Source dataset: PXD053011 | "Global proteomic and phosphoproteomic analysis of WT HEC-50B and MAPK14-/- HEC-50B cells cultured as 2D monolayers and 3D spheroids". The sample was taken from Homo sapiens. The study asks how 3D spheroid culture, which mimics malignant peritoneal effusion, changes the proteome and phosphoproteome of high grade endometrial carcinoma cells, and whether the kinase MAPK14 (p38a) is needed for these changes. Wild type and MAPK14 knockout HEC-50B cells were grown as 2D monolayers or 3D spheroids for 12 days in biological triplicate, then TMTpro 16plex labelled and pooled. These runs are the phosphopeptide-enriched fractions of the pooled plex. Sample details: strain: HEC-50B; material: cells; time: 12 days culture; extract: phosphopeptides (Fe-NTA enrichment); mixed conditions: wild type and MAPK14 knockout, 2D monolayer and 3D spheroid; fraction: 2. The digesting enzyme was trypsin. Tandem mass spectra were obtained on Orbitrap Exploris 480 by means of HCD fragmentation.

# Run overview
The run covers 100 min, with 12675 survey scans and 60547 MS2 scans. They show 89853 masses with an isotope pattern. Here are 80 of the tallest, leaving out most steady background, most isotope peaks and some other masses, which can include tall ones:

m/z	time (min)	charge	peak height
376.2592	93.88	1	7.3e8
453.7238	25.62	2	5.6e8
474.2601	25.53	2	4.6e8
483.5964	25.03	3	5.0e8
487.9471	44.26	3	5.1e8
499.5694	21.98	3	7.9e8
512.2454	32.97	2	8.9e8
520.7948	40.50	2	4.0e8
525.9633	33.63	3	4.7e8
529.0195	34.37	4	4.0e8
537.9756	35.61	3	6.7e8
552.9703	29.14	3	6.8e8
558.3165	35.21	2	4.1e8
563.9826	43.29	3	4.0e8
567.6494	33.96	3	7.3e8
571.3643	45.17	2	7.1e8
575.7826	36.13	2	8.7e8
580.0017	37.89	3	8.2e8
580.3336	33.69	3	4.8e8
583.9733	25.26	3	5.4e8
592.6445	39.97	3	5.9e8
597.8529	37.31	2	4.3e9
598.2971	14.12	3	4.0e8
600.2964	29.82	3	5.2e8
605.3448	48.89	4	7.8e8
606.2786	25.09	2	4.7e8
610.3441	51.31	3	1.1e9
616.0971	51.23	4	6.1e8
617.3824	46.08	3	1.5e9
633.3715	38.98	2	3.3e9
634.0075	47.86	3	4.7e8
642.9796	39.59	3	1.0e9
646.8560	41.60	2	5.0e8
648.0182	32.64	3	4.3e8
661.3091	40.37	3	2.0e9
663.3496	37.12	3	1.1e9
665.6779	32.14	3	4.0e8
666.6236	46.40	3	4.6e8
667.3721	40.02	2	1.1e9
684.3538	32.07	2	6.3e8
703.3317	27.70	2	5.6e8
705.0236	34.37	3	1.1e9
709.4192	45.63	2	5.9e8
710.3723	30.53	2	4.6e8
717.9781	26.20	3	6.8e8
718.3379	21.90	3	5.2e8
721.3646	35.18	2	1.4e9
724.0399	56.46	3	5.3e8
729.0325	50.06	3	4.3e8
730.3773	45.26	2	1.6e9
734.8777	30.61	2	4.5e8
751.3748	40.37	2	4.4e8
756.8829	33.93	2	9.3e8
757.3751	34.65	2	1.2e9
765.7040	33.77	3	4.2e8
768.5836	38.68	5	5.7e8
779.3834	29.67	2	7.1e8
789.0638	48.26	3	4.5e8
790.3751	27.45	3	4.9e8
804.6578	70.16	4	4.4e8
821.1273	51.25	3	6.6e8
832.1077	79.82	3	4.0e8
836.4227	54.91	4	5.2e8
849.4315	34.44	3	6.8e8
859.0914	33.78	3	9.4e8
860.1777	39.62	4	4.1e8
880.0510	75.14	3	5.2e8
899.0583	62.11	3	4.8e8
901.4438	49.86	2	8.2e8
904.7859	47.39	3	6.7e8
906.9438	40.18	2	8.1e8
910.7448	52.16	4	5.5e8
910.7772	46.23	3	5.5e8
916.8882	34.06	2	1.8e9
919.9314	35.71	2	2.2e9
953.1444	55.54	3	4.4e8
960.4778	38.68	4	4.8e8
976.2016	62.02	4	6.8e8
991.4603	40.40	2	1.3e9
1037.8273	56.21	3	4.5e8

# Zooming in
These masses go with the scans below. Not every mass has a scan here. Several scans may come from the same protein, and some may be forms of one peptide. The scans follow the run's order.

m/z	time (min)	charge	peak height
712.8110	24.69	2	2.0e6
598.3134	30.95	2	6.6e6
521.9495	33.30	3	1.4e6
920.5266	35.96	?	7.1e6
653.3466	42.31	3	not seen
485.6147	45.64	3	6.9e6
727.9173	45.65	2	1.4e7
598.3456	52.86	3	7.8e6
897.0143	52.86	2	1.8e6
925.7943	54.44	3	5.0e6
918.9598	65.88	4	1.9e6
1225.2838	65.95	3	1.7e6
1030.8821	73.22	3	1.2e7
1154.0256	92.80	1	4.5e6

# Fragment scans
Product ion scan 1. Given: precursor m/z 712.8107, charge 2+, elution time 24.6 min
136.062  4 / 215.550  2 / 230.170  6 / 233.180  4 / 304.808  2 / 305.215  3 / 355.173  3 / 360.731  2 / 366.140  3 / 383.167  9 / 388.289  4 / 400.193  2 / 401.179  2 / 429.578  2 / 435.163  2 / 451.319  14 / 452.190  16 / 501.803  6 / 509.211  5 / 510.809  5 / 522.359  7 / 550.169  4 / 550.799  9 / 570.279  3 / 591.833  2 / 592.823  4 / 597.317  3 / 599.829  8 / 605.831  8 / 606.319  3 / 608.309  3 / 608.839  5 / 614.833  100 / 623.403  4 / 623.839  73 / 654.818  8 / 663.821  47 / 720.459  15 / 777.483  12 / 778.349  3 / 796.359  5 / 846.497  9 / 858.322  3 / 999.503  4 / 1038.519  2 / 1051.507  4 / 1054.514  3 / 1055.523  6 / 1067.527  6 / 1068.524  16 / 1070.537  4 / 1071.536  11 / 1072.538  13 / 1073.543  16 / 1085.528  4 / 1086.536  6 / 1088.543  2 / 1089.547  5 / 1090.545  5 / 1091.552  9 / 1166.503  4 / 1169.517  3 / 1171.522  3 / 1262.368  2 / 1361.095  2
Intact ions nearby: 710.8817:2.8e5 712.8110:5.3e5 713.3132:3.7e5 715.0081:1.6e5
Peak labels:
y1 451.319
y2 522.359
y3 623.403
y4 720.459
y4++ 360.731
y5 777.483
y7++ 550.799
y8++ 608.309
y6-H3PO4 846.497
y7-H3PO4++ 501.803
b3-H3PO4 383.167
b4-H3PO4 550.169
parent-H3PO4++ 663.821
intact tag 305.215
Likeliest peptide: (+42.01)-S(+79.97)DRS(+79.97)GPTAK(+304.21) [high, 99%]
From: Protein PRRC2A (PRRC2A, P48634)

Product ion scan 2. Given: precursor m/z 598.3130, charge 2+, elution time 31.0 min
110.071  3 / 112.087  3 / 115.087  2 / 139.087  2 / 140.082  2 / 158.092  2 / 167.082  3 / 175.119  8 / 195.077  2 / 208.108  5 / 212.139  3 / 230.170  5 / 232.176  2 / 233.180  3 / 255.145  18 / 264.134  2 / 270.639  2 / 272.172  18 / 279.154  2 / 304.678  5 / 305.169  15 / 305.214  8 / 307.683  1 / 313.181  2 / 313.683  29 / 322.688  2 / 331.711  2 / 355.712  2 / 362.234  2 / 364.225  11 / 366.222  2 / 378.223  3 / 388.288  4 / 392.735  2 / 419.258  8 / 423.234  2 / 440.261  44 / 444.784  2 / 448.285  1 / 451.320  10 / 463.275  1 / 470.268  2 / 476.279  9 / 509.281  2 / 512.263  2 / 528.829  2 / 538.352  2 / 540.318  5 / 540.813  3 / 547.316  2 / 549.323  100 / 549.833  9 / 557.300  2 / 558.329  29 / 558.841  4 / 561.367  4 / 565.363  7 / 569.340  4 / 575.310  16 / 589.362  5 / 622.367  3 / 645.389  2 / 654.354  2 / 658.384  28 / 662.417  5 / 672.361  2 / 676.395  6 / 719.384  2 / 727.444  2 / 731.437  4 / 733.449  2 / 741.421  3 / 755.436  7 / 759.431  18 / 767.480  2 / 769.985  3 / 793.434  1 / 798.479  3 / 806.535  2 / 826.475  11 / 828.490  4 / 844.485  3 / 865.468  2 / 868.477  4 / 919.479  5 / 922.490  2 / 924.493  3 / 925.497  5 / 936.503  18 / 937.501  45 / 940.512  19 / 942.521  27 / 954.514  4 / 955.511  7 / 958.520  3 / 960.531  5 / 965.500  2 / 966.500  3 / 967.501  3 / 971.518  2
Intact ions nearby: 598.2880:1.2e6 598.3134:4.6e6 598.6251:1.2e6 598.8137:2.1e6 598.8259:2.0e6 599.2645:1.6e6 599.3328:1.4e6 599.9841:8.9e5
Peak labels:
y1 175.119
y2 272.172
y4 440.261
b1 362.234
b2 476.279
b3 589.362
y1-NH3 158.092
y2-NH3 255.145
y4-NH3 423.234
y5-H3PO4 509.281
y6-H3PO4 622.367
b4-H3PO4 658.384
b5-H3PO4 755.436
b6-H3PO4 826.475
a2 448.285
a3 561.367
parent-H3PO4++ 549.323
immonium R-NH3 112.087
intact tag 305.214
Likeliest peptide: (+304.21)-GNLS(+79.97)PAPR [high, 99%]
From: Protein PRRC2A (PRRC2A, P48634)

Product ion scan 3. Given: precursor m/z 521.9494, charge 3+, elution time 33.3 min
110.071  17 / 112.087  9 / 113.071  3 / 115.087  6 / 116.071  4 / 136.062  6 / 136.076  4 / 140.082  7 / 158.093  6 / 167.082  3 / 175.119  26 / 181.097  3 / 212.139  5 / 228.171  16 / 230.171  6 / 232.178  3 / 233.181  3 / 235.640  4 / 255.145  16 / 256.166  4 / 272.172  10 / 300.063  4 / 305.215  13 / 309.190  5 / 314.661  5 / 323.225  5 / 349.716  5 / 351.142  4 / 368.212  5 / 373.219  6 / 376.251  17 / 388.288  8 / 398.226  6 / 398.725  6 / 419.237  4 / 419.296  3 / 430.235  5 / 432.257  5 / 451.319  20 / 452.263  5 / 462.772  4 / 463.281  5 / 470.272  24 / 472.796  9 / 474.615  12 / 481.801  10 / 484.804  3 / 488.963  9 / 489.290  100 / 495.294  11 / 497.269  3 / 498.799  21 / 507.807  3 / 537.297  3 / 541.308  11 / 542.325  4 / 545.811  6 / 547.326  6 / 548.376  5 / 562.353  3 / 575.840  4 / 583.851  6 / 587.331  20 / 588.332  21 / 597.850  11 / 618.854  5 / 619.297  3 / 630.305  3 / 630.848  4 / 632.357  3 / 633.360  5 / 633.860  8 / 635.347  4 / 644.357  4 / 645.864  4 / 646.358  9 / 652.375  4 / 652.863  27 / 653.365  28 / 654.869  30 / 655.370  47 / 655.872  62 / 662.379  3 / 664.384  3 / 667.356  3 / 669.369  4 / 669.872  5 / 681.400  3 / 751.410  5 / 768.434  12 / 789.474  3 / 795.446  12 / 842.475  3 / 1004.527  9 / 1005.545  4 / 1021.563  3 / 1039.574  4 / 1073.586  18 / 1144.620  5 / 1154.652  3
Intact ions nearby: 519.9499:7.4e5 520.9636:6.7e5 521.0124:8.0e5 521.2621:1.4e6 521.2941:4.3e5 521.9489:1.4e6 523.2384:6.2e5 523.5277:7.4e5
Peak labels:
y1 175.119
y2 272.172
y3 373.219
y4 470.272
y4++ 235.640
y5 541.308
y7 768.434
y8++ 462.772
b1 376.251
y1-NH3 158.093
y2-NH3 255.145
y4-H2O 452.263
y7-NH3 751.410
y10-H3PO4++ 545.811
b3-H3PO4 542.325
b4-H3PO4++ 349.716
b6-H3PO4++ 463.281
b7-H3PO4++ 498.799
b8-H3PO4++ 547.326
b9-H3PO4++ 597.850
parent-H3PO4+++ 489.290
immonium R-NH3 112.087
intact tag 305.215
Likeliest peptide: (+304.21)-APS(+79.97)RNLAPTPR [high, 99%]
From: Interferon regulatory factor 2-binding protein 1 (IRF2BP1, Q8IU81)

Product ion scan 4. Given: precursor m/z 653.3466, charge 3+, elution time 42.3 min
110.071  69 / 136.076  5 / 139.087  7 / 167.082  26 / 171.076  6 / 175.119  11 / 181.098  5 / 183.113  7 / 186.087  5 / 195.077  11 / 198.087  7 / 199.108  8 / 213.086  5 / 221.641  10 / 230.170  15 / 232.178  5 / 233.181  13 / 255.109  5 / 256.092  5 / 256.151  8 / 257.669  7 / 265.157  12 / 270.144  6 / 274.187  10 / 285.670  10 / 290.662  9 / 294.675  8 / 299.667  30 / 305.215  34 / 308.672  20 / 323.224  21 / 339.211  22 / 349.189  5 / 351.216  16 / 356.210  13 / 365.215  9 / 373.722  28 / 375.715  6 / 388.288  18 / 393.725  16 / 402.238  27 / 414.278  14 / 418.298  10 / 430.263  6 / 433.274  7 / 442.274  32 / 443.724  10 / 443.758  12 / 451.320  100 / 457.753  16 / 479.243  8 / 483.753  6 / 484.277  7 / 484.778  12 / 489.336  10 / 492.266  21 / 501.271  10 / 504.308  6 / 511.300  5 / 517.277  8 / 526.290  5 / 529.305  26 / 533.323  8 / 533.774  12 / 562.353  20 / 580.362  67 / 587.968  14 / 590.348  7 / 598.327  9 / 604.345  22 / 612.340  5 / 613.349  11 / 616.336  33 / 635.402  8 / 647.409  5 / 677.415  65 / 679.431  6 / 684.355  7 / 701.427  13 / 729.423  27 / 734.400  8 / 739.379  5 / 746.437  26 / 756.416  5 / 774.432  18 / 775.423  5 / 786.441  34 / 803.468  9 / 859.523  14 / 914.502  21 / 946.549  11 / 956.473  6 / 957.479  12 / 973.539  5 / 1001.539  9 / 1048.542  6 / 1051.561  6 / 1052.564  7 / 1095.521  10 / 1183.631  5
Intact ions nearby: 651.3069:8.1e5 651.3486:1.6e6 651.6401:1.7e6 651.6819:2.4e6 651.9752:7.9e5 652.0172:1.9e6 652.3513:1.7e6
Peak labels:
y1 451.320
y2 580.362
y3 677.415
y3++ 339.211
b1 442.274
b1++ 221.641
b2 529.305
b2++ 265.157
b3 616.336
b3++ 308.672
b4 729.423
b4++ 365.215
b5 786.441
b5++ 393.725
b6 914.502
b6++ 457.753
b7 1001.539
b7++ 501.271
y2-H2O 562.353
y4-H3PO4 746.437
y4-H3PO4++ 373.722
y5-H3PO4 859.523
y5-H3PO4++ 430.263
y6-H3PO4 946.549
b2-H2O 511.300
b2-H2O++ 256.151
b3-H2O 598.327
b3-H2O++ 299.667
b4-H2O++ 356.210
b7-H2O++ 492.266
b9-H3PO4 1183.631
a1 414.278
a4 701.427
a7 973.539
int GQ 186.087
immonium H 110.071
intact tag 305.215
Likeliest peptide: (+304.21)-HSSLGQSLS(+79.97)PEK(+304.21) [high, 99%]
From: Retroelement silencing factor 1 (RESF1, Q9HCM1)

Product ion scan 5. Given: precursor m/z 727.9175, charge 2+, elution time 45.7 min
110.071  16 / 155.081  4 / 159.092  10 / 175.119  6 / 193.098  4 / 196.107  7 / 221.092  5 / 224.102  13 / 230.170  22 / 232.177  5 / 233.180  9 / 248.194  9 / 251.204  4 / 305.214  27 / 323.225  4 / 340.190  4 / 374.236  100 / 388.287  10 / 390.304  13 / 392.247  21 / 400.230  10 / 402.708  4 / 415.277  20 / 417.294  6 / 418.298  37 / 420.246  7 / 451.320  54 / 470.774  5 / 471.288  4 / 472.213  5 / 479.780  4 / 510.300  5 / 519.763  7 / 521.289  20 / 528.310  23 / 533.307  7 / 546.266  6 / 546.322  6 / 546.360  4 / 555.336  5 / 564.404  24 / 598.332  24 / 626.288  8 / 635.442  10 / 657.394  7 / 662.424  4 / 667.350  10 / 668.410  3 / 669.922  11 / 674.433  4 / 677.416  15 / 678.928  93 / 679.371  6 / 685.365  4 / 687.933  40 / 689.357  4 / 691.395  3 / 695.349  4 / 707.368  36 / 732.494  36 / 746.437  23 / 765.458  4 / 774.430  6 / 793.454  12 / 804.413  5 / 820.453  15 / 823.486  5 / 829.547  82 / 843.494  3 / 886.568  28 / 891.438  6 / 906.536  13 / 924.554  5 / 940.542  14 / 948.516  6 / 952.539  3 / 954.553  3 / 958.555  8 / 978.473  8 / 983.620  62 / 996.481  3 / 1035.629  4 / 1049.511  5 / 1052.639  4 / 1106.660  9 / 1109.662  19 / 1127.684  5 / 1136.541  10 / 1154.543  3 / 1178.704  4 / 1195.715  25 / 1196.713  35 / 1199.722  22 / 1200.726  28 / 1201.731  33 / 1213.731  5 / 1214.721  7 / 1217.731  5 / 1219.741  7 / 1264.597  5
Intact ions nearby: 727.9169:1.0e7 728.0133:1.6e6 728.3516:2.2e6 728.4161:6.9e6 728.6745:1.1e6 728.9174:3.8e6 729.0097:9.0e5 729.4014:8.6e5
Peak labels:
y1 451.320
y2 564.404
y3 635.442
y4 732.494
y5 829.547
y5++ 415.277
y6 886.568
y7 983.620
b1 472.213
b3 626.288
b6 891.438
b2-H3PO4 471.288
b3-H3PO4 528.310
b6-H3PO4 793.454
b7-H3PO4 906.536
parent-H3PO4++ 678.928
int PGPPAL 533.307
intact tag 305.214
Likeliest peptide: (+304.21)-S(+79.97)PGPPALK(+304.21) [high, 99%]
From: Interferon regulatory factor 2-binding protein 1 (IRF2BP1, Q8IU81)

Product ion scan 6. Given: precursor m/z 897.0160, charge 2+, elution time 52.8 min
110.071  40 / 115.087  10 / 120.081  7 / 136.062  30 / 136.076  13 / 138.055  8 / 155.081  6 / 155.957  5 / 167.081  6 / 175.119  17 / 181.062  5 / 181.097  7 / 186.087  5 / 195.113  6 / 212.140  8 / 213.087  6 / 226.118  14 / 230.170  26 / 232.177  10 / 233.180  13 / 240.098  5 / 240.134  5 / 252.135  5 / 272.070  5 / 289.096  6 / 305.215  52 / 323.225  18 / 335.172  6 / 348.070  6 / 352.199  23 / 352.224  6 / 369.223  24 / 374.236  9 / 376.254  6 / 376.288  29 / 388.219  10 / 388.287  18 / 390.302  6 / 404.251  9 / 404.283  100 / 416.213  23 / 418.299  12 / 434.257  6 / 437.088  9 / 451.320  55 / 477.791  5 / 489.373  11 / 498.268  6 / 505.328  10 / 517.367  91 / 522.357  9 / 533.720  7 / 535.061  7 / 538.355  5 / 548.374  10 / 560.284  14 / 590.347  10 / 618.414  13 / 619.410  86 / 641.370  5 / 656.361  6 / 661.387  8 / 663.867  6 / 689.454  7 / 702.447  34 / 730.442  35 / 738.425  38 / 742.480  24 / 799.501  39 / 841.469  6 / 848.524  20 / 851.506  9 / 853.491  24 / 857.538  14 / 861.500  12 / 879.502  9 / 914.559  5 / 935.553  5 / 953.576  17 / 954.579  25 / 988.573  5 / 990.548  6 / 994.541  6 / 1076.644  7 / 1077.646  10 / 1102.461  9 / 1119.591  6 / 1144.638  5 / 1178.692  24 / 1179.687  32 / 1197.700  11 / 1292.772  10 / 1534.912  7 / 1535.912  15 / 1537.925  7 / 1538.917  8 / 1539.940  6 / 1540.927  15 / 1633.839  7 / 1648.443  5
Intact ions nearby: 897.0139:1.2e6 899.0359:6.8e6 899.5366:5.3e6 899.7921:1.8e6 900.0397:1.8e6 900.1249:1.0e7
Peak labels:
y1 451.320
y2 522.357
y3 619.410
b1 404.283
b2 517.367
b4 742.480
b5 799.501
y2-NH3 505.328
y4-H3PO4 702.447
y7-H3PO4 953.576
y9-H3PO4 1178.692
b8-H3PO4 1076.644
a1 376.288
a2 489.373
int GPP 252.135
intact tag 305.215
b8-H3PO4 iso1 1077.646
y9-H3PO4 iso1 1179.687
Likeliest peptide: (+304.21)-VLPQGPPT(+79.97)PAK(+304.21) [high, 99%]
From: Codanin-1 (CDAN1, Q8IWY9)

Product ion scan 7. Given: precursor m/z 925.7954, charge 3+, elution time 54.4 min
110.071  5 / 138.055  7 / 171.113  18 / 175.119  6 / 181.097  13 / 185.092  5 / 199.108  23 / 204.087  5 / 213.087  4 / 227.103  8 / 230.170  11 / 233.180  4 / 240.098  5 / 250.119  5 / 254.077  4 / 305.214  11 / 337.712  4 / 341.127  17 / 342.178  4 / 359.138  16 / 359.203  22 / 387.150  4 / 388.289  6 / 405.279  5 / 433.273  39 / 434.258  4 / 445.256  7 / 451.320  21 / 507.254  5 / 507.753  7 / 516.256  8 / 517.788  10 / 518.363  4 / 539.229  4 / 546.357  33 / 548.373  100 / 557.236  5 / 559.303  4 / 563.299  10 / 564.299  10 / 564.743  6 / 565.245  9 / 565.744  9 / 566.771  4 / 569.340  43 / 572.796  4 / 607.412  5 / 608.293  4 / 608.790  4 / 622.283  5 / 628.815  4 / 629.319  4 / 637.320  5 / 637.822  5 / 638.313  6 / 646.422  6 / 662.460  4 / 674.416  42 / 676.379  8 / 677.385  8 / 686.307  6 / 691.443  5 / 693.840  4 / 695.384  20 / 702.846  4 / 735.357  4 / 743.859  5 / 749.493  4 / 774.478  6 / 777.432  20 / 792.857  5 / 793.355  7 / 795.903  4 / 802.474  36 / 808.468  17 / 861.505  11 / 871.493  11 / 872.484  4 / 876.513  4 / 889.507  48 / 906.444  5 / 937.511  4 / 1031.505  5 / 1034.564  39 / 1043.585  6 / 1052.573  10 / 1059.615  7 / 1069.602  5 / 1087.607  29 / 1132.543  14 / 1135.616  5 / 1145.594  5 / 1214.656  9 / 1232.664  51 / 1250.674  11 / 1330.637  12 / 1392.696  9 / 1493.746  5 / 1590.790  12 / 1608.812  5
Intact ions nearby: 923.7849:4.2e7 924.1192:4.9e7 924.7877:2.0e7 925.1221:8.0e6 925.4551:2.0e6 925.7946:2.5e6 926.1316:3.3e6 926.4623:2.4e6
Peak labels:
y1 175.119
y3 359.203
y5 569.340
y7 793.355
y8 906.444
y10 1132.543
y10++ 566.771
y12 1330.637
b1 433.273
b2 546.357
b3 674.416
b4 802.474
b5 889.507
b7 1087.607
y3-NH3 342.178
y7-H3PO4 695.384
y8-H3PO4 808.468
y9-H3PO4 937.511
y10-H3PO4 1034.564
y10-H3PO4++ 517.788
y11-H3PO4 1135.616
y11-H2O++ 608.293
y11-NH3++ 608.790
y12-H3PO4 1232.664
y13-H3PO4 1392.696
y14-H3PO4 1493.746
y15-H3PO4 1590.790
y15-H3PO4++ 795.903
b5-H2O 871.493
b5-NH3 872.484
b7-H2O 1069.602
a1 405.279
a2 518.363
a3 646.422
a4 774.478
a5 861.505
a7 1059.615
int LG 171.113
int PT-H2O 181.097
int SP 185.092
int PT 199.108
int PE 227.103
int PTC(+57.02)-H2O 341.127
int PTC(+57.02) 359.138
int PTPTC(+57.02) 557.236
intact tag 305.214
Likeliest peptide: (+304.21)-QLQQSPTPTC(+57.02)PTPELGS(+79.97)PLPSR [high, 99%]
From: Codanin-1 (CDAN1, Q8IWY9)

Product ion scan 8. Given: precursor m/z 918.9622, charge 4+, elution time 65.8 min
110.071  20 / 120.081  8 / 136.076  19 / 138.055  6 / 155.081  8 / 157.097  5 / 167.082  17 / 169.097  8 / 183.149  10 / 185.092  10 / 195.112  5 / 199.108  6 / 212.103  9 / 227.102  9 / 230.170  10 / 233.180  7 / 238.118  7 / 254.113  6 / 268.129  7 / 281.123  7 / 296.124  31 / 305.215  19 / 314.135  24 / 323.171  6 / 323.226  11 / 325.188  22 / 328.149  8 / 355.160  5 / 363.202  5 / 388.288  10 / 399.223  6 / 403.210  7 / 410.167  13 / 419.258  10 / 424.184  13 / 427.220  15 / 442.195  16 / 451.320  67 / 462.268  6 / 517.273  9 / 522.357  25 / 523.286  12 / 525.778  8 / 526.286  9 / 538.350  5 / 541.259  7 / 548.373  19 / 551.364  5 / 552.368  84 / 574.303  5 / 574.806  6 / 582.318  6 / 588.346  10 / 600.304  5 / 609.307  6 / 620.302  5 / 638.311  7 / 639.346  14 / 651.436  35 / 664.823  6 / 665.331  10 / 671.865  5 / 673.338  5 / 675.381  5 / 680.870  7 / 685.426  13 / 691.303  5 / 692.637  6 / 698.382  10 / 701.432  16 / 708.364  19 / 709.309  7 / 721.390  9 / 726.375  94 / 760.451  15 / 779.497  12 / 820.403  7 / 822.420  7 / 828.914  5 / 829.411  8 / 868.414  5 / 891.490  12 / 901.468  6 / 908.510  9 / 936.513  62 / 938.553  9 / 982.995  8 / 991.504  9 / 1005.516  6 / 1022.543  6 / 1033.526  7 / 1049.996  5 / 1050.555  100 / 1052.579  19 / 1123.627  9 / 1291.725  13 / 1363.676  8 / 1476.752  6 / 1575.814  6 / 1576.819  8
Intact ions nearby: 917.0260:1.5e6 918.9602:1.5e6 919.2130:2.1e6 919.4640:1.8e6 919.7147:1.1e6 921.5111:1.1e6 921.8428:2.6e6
Peak labels:
y1 451.320
y2 552.368
y3 651.436
y4 779.497
y8 1123.627
y10 1291.725
y13++ 828.914
b1 419.258
b2 582.318
b3 639.346
b4 726.375
b6 936.513
b7 1050.555
b10 1363.676
b11 1476.752
y11-H3PO4++ 680.870
y13-NH3++ 820.403
b4-H2O 708.364
b7-NH3 1033.526
a4 698.382
int SP-CO 157.097
int SP-H2O 167.082
int PA 169.097
int SP 185.092
int PT 199.108
int NP 212.103
int PE 227.102
int PSE-H2O 296.124
int PSE 314.135
int PIN 325.188
int PET 328.149
int PAAD 355.160
int PSEI 427.220
int PETN 442.195
int PSEIV 526.286
int PINPSE 638.311
immonium Y 136.076
intact tag 305.215
y13++ iso1 829.411
Likeliest peptide: (+304.21)-NYGSPINPSEIVPETNPTS(+79.97)PAADGTQVTK(+304.21) [fairly high, 95%]
From: Low-density lipoprotein receptor-related protein 2 (LRP2, P98164)

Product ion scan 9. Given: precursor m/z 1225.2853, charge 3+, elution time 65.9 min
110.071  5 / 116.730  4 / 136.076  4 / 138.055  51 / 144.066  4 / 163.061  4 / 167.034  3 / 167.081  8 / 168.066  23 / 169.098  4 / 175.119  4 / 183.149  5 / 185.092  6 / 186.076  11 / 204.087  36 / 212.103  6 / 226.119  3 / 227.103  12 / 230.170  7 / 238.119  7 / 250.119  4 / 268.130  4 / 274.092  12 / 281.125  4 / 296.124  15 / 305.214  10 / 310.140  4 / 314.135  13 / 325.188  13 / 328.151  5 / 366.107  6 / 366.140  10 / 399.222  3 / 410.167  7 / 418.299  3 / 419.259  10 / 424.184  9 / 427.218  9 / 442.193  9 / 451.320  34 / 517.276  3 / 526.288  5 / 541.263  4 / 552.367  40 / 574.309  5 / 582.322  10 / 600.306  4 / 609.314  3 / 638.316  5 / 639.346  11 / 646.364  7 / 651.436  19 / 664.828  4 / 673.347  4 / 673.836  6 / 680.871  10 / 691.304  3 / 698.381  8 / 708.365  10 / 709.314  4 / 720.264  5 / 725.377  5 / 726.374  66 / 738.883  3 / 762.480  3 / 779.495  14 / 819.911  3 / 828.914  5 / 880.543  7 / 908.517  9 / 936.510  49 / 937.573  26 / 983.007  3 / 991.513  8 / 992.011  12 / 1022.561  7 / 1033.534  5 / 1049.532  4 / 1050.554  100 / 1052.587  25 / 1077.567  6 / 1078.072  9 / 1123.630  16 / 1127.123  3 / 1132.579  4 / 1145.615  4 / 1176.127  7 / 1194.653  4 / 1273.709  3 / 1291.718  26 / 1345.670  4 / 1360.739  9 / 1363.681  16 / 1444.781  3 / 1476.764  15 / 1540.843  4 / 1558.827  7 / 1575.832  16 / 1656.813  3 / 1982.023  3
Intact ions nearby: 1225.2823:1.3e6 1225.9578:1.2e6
Peak labels:
y1 451.320
y2 552.367
y3 651.436
y4 779.495
y5 880.543
y6 937.573
y7 1052.587
y8 1123.630
y10 1291.718
y10++ 646.364
y13 1656.813
y13++ 828.914
b1 419.259
b2 582.322
b3 639.346
b4 726.374
b6 936.510
b7 1050.554
b10 1363.681
b11 1476.764
b12 1575.832
y10-H2O 1273.709
y11-H3PO4 1360.739
y11-H3PO4++ 680.871
y13-H2O++ 819.911
b4-H2O 708.365
b7-NH3 1033.534
b10-H2O 1345.670
a4 698.381
a6 908.517
a7 1022.561
int SP-H2O 167.081
int PA 169.098
int SP 185.092
int NP 212.103
int PE 227.103
int PSE-H2O 296.124
int PET-H2O 310.140
int PSE 314.135
int PIN 325.188
int PET 328.151
int PTS(+79.97) 366.107
int PSEI 427.218
int PETN 442.193
int PSEIV 526.288
int PINPSE 638.316
immonium Y 136.076
intact tag 305.214
Likeliest peptide: (+304.21)-NYGSPINPSEIVPETNPTS(+79.97)PAADGTQVTK(+304.21) at M+1 [high, 98%]
From: Low-density lipoprotein receptor-related protein 2 (LRP2, P98164)

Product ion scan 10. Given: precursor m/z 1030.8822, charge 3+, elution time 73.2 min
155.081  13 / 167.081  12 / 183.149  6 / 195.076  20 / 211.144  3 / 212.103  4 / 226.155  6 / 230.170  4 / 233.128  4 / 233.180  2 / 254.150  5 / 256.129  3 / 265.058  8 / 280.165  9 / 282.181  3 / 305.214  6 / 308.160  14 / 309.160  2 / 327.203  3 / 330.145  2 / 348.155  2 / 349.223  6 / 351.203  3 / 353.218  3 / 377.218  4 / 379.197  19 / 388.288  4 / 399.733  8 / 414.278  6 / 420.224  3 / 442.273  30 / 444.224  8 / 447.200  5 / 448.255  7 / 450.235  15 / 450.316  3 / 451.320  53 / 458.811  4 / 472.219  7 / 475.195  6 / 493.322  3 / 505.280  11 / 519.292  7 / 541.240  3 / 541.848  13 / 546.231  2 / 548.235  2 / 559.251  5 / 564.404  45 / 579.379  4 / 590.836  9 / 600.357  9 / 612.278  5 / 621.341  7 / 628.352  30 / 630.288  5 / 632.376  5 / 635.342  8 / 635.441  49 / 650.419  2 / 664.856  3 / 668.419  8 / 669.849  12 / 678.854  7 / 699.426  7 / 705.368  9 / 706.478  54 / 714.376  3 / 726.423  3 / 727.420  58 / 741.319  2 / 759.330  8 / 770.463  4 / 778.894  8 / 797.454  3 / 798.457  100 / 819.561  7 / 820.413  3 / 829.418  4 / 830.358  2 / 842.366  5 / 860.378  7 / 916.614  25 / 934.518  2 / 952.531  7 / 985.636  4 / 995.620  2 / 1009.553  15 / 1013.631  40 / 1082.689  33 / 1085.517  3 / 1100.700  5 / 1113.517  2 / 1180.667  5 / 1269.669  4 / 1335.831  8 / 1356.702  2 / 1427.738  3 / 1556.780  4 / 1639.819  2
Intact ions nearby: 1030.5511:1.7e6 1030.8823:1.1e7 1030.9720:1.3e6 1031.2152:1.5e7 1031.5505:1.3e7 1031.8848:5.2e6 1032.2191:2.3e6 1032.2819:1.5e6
Peak labels:
y1 451.320
y2 564.404
y3 635.441
y4 706.478
y5 819.561
y6 916.614
y6++ 458.811
y8 1180.667
y8++ 590.836
b1 442.273
b2 628.352
b3 727.420
b4 798.457
b4++ 399.733
b5++ 448.255
b6 952.531
b7 1009.553
b7++ 505.280
b9 1269.669
b9++ 635.342
b10 1356.702
b10++ 678.854
b11 1427.738
b11++ 714.376
b12 1556.780
b12++ 778.894
b13++ 829.418
y7-H3PO4 985.636
y7-H3PO4++ 493.322
y8-H3PO4 1082.689
y8-H3PO4++ 541.848
y11-H3PO4 1335.831
y11-H3PO4++ 668.419
b6-H2O 934.518
b10-H2O++ 669.849
b11-H2O++ 705.368
b13-H2O 1639.819
b13-H2O++ 820.413
a1 414.278
a2 600.357
a3 699.426
a4 770.463
int PG 155.081
int PI-CO 183.149
int PI 211.144
int PGG 212.103
int PGV 254.150
int TPG 256.129
int PS(+79.97) 265.058
int PIA 282.181
int PYS-H2O 330.145
int PYS 348.155
int PGVP 351.203
int PIAA 353.218
int PGGPY 472.219
int PS(+79.97)PI 475.195
int PS(+79.97)PIA 546.231
int PYSAE 548.235
int PGGPYS 559.251
intact tag 305.214
Likeliest peptide: (+304.21)-HWVAPGGPYSAETPGVPS(+79.97)PIAALK(+304.21) [high, 99%]
From: Interferon regulatory factor 2-binding protein 1 (IRF2BP1, Q8IU81)

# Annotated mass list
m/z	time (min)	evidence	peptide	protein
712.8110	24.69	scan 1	(+42.01)-S(+79.97)DRS(+79.97)GPTAK(+304.21)	PRRC2A
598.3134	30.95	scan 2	(+304.21)-GNLS(+79.97)PAPR	PRRC2A
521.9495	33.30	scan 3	(+304.21)-APS(+79.97)RNLAPTPR	IRF2BP1
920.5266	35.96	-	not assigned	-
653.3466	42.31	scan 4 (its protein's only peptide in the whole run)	(+304.21)-HSSLGQSLS(+79.97)PEK(+304.21)	RESF1 (rests on one peptide)
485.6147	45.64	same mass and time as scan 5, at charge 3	(+304.21)-S(+79.97)PGPPALK(+304.21)	IRF2BP1
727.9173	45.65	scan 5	(+304.21)-S(+79.97)PGPPALK(+304.21)	IRF2BP1
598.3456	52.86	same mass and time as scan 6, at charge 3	(+304.21)-VLPQGPPT(+79.97)PAK(+304.21)	CDAN1
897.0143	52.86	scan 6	(+304.21)-VLPQGPPT(+79.97)PAK(+304.21)	CDAN1
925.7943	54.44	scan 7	(+304.21)-QLQQSPTPTC(+57.02)PTPELGS(+79.97)PLPSR	CDAN1
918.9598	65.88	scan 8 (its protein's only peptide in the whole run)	(+304.21)-NYGSPINPSEIVPETNPTS(+79.97)PAADGTQVTK(+304.21)	LRP2 (rests on one peptide)
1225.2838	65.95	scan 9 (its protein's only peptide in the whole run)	(+304.21)-NYGSPINPSEIVPETNPTS(+79.97)PAADGTQVTK(+304.21) at M+1	LRP2 (rests on one peptide)
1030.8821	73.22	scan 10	(+304.21)-HWVAPGGPYSAETPGVPS(+79.97)PIAALK(+304.21)	IRF2BP1
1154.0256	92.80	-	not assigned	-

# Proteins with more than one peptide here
- Scans 1 and 2: 2 peptides of Protein PRRC2A (PRRC2A, P48634). These scans cover residues 2-10 and 1001-1008 of its 2157 residues.
- Scans 3, 5 and 10: 3 peptides of Interferon regulatory factor 2-binding protein 1 (IRF2BP1, Q8IU81). These scans cover residues 66-73, 369-379 and 404-427 of its 584 residues.
- Scans 6 and 7: 2 peptides of Codanin-1 (CDAN1, Q8IWY9). These scans cover residues 64-74 and 261-282 of its 1227 residues.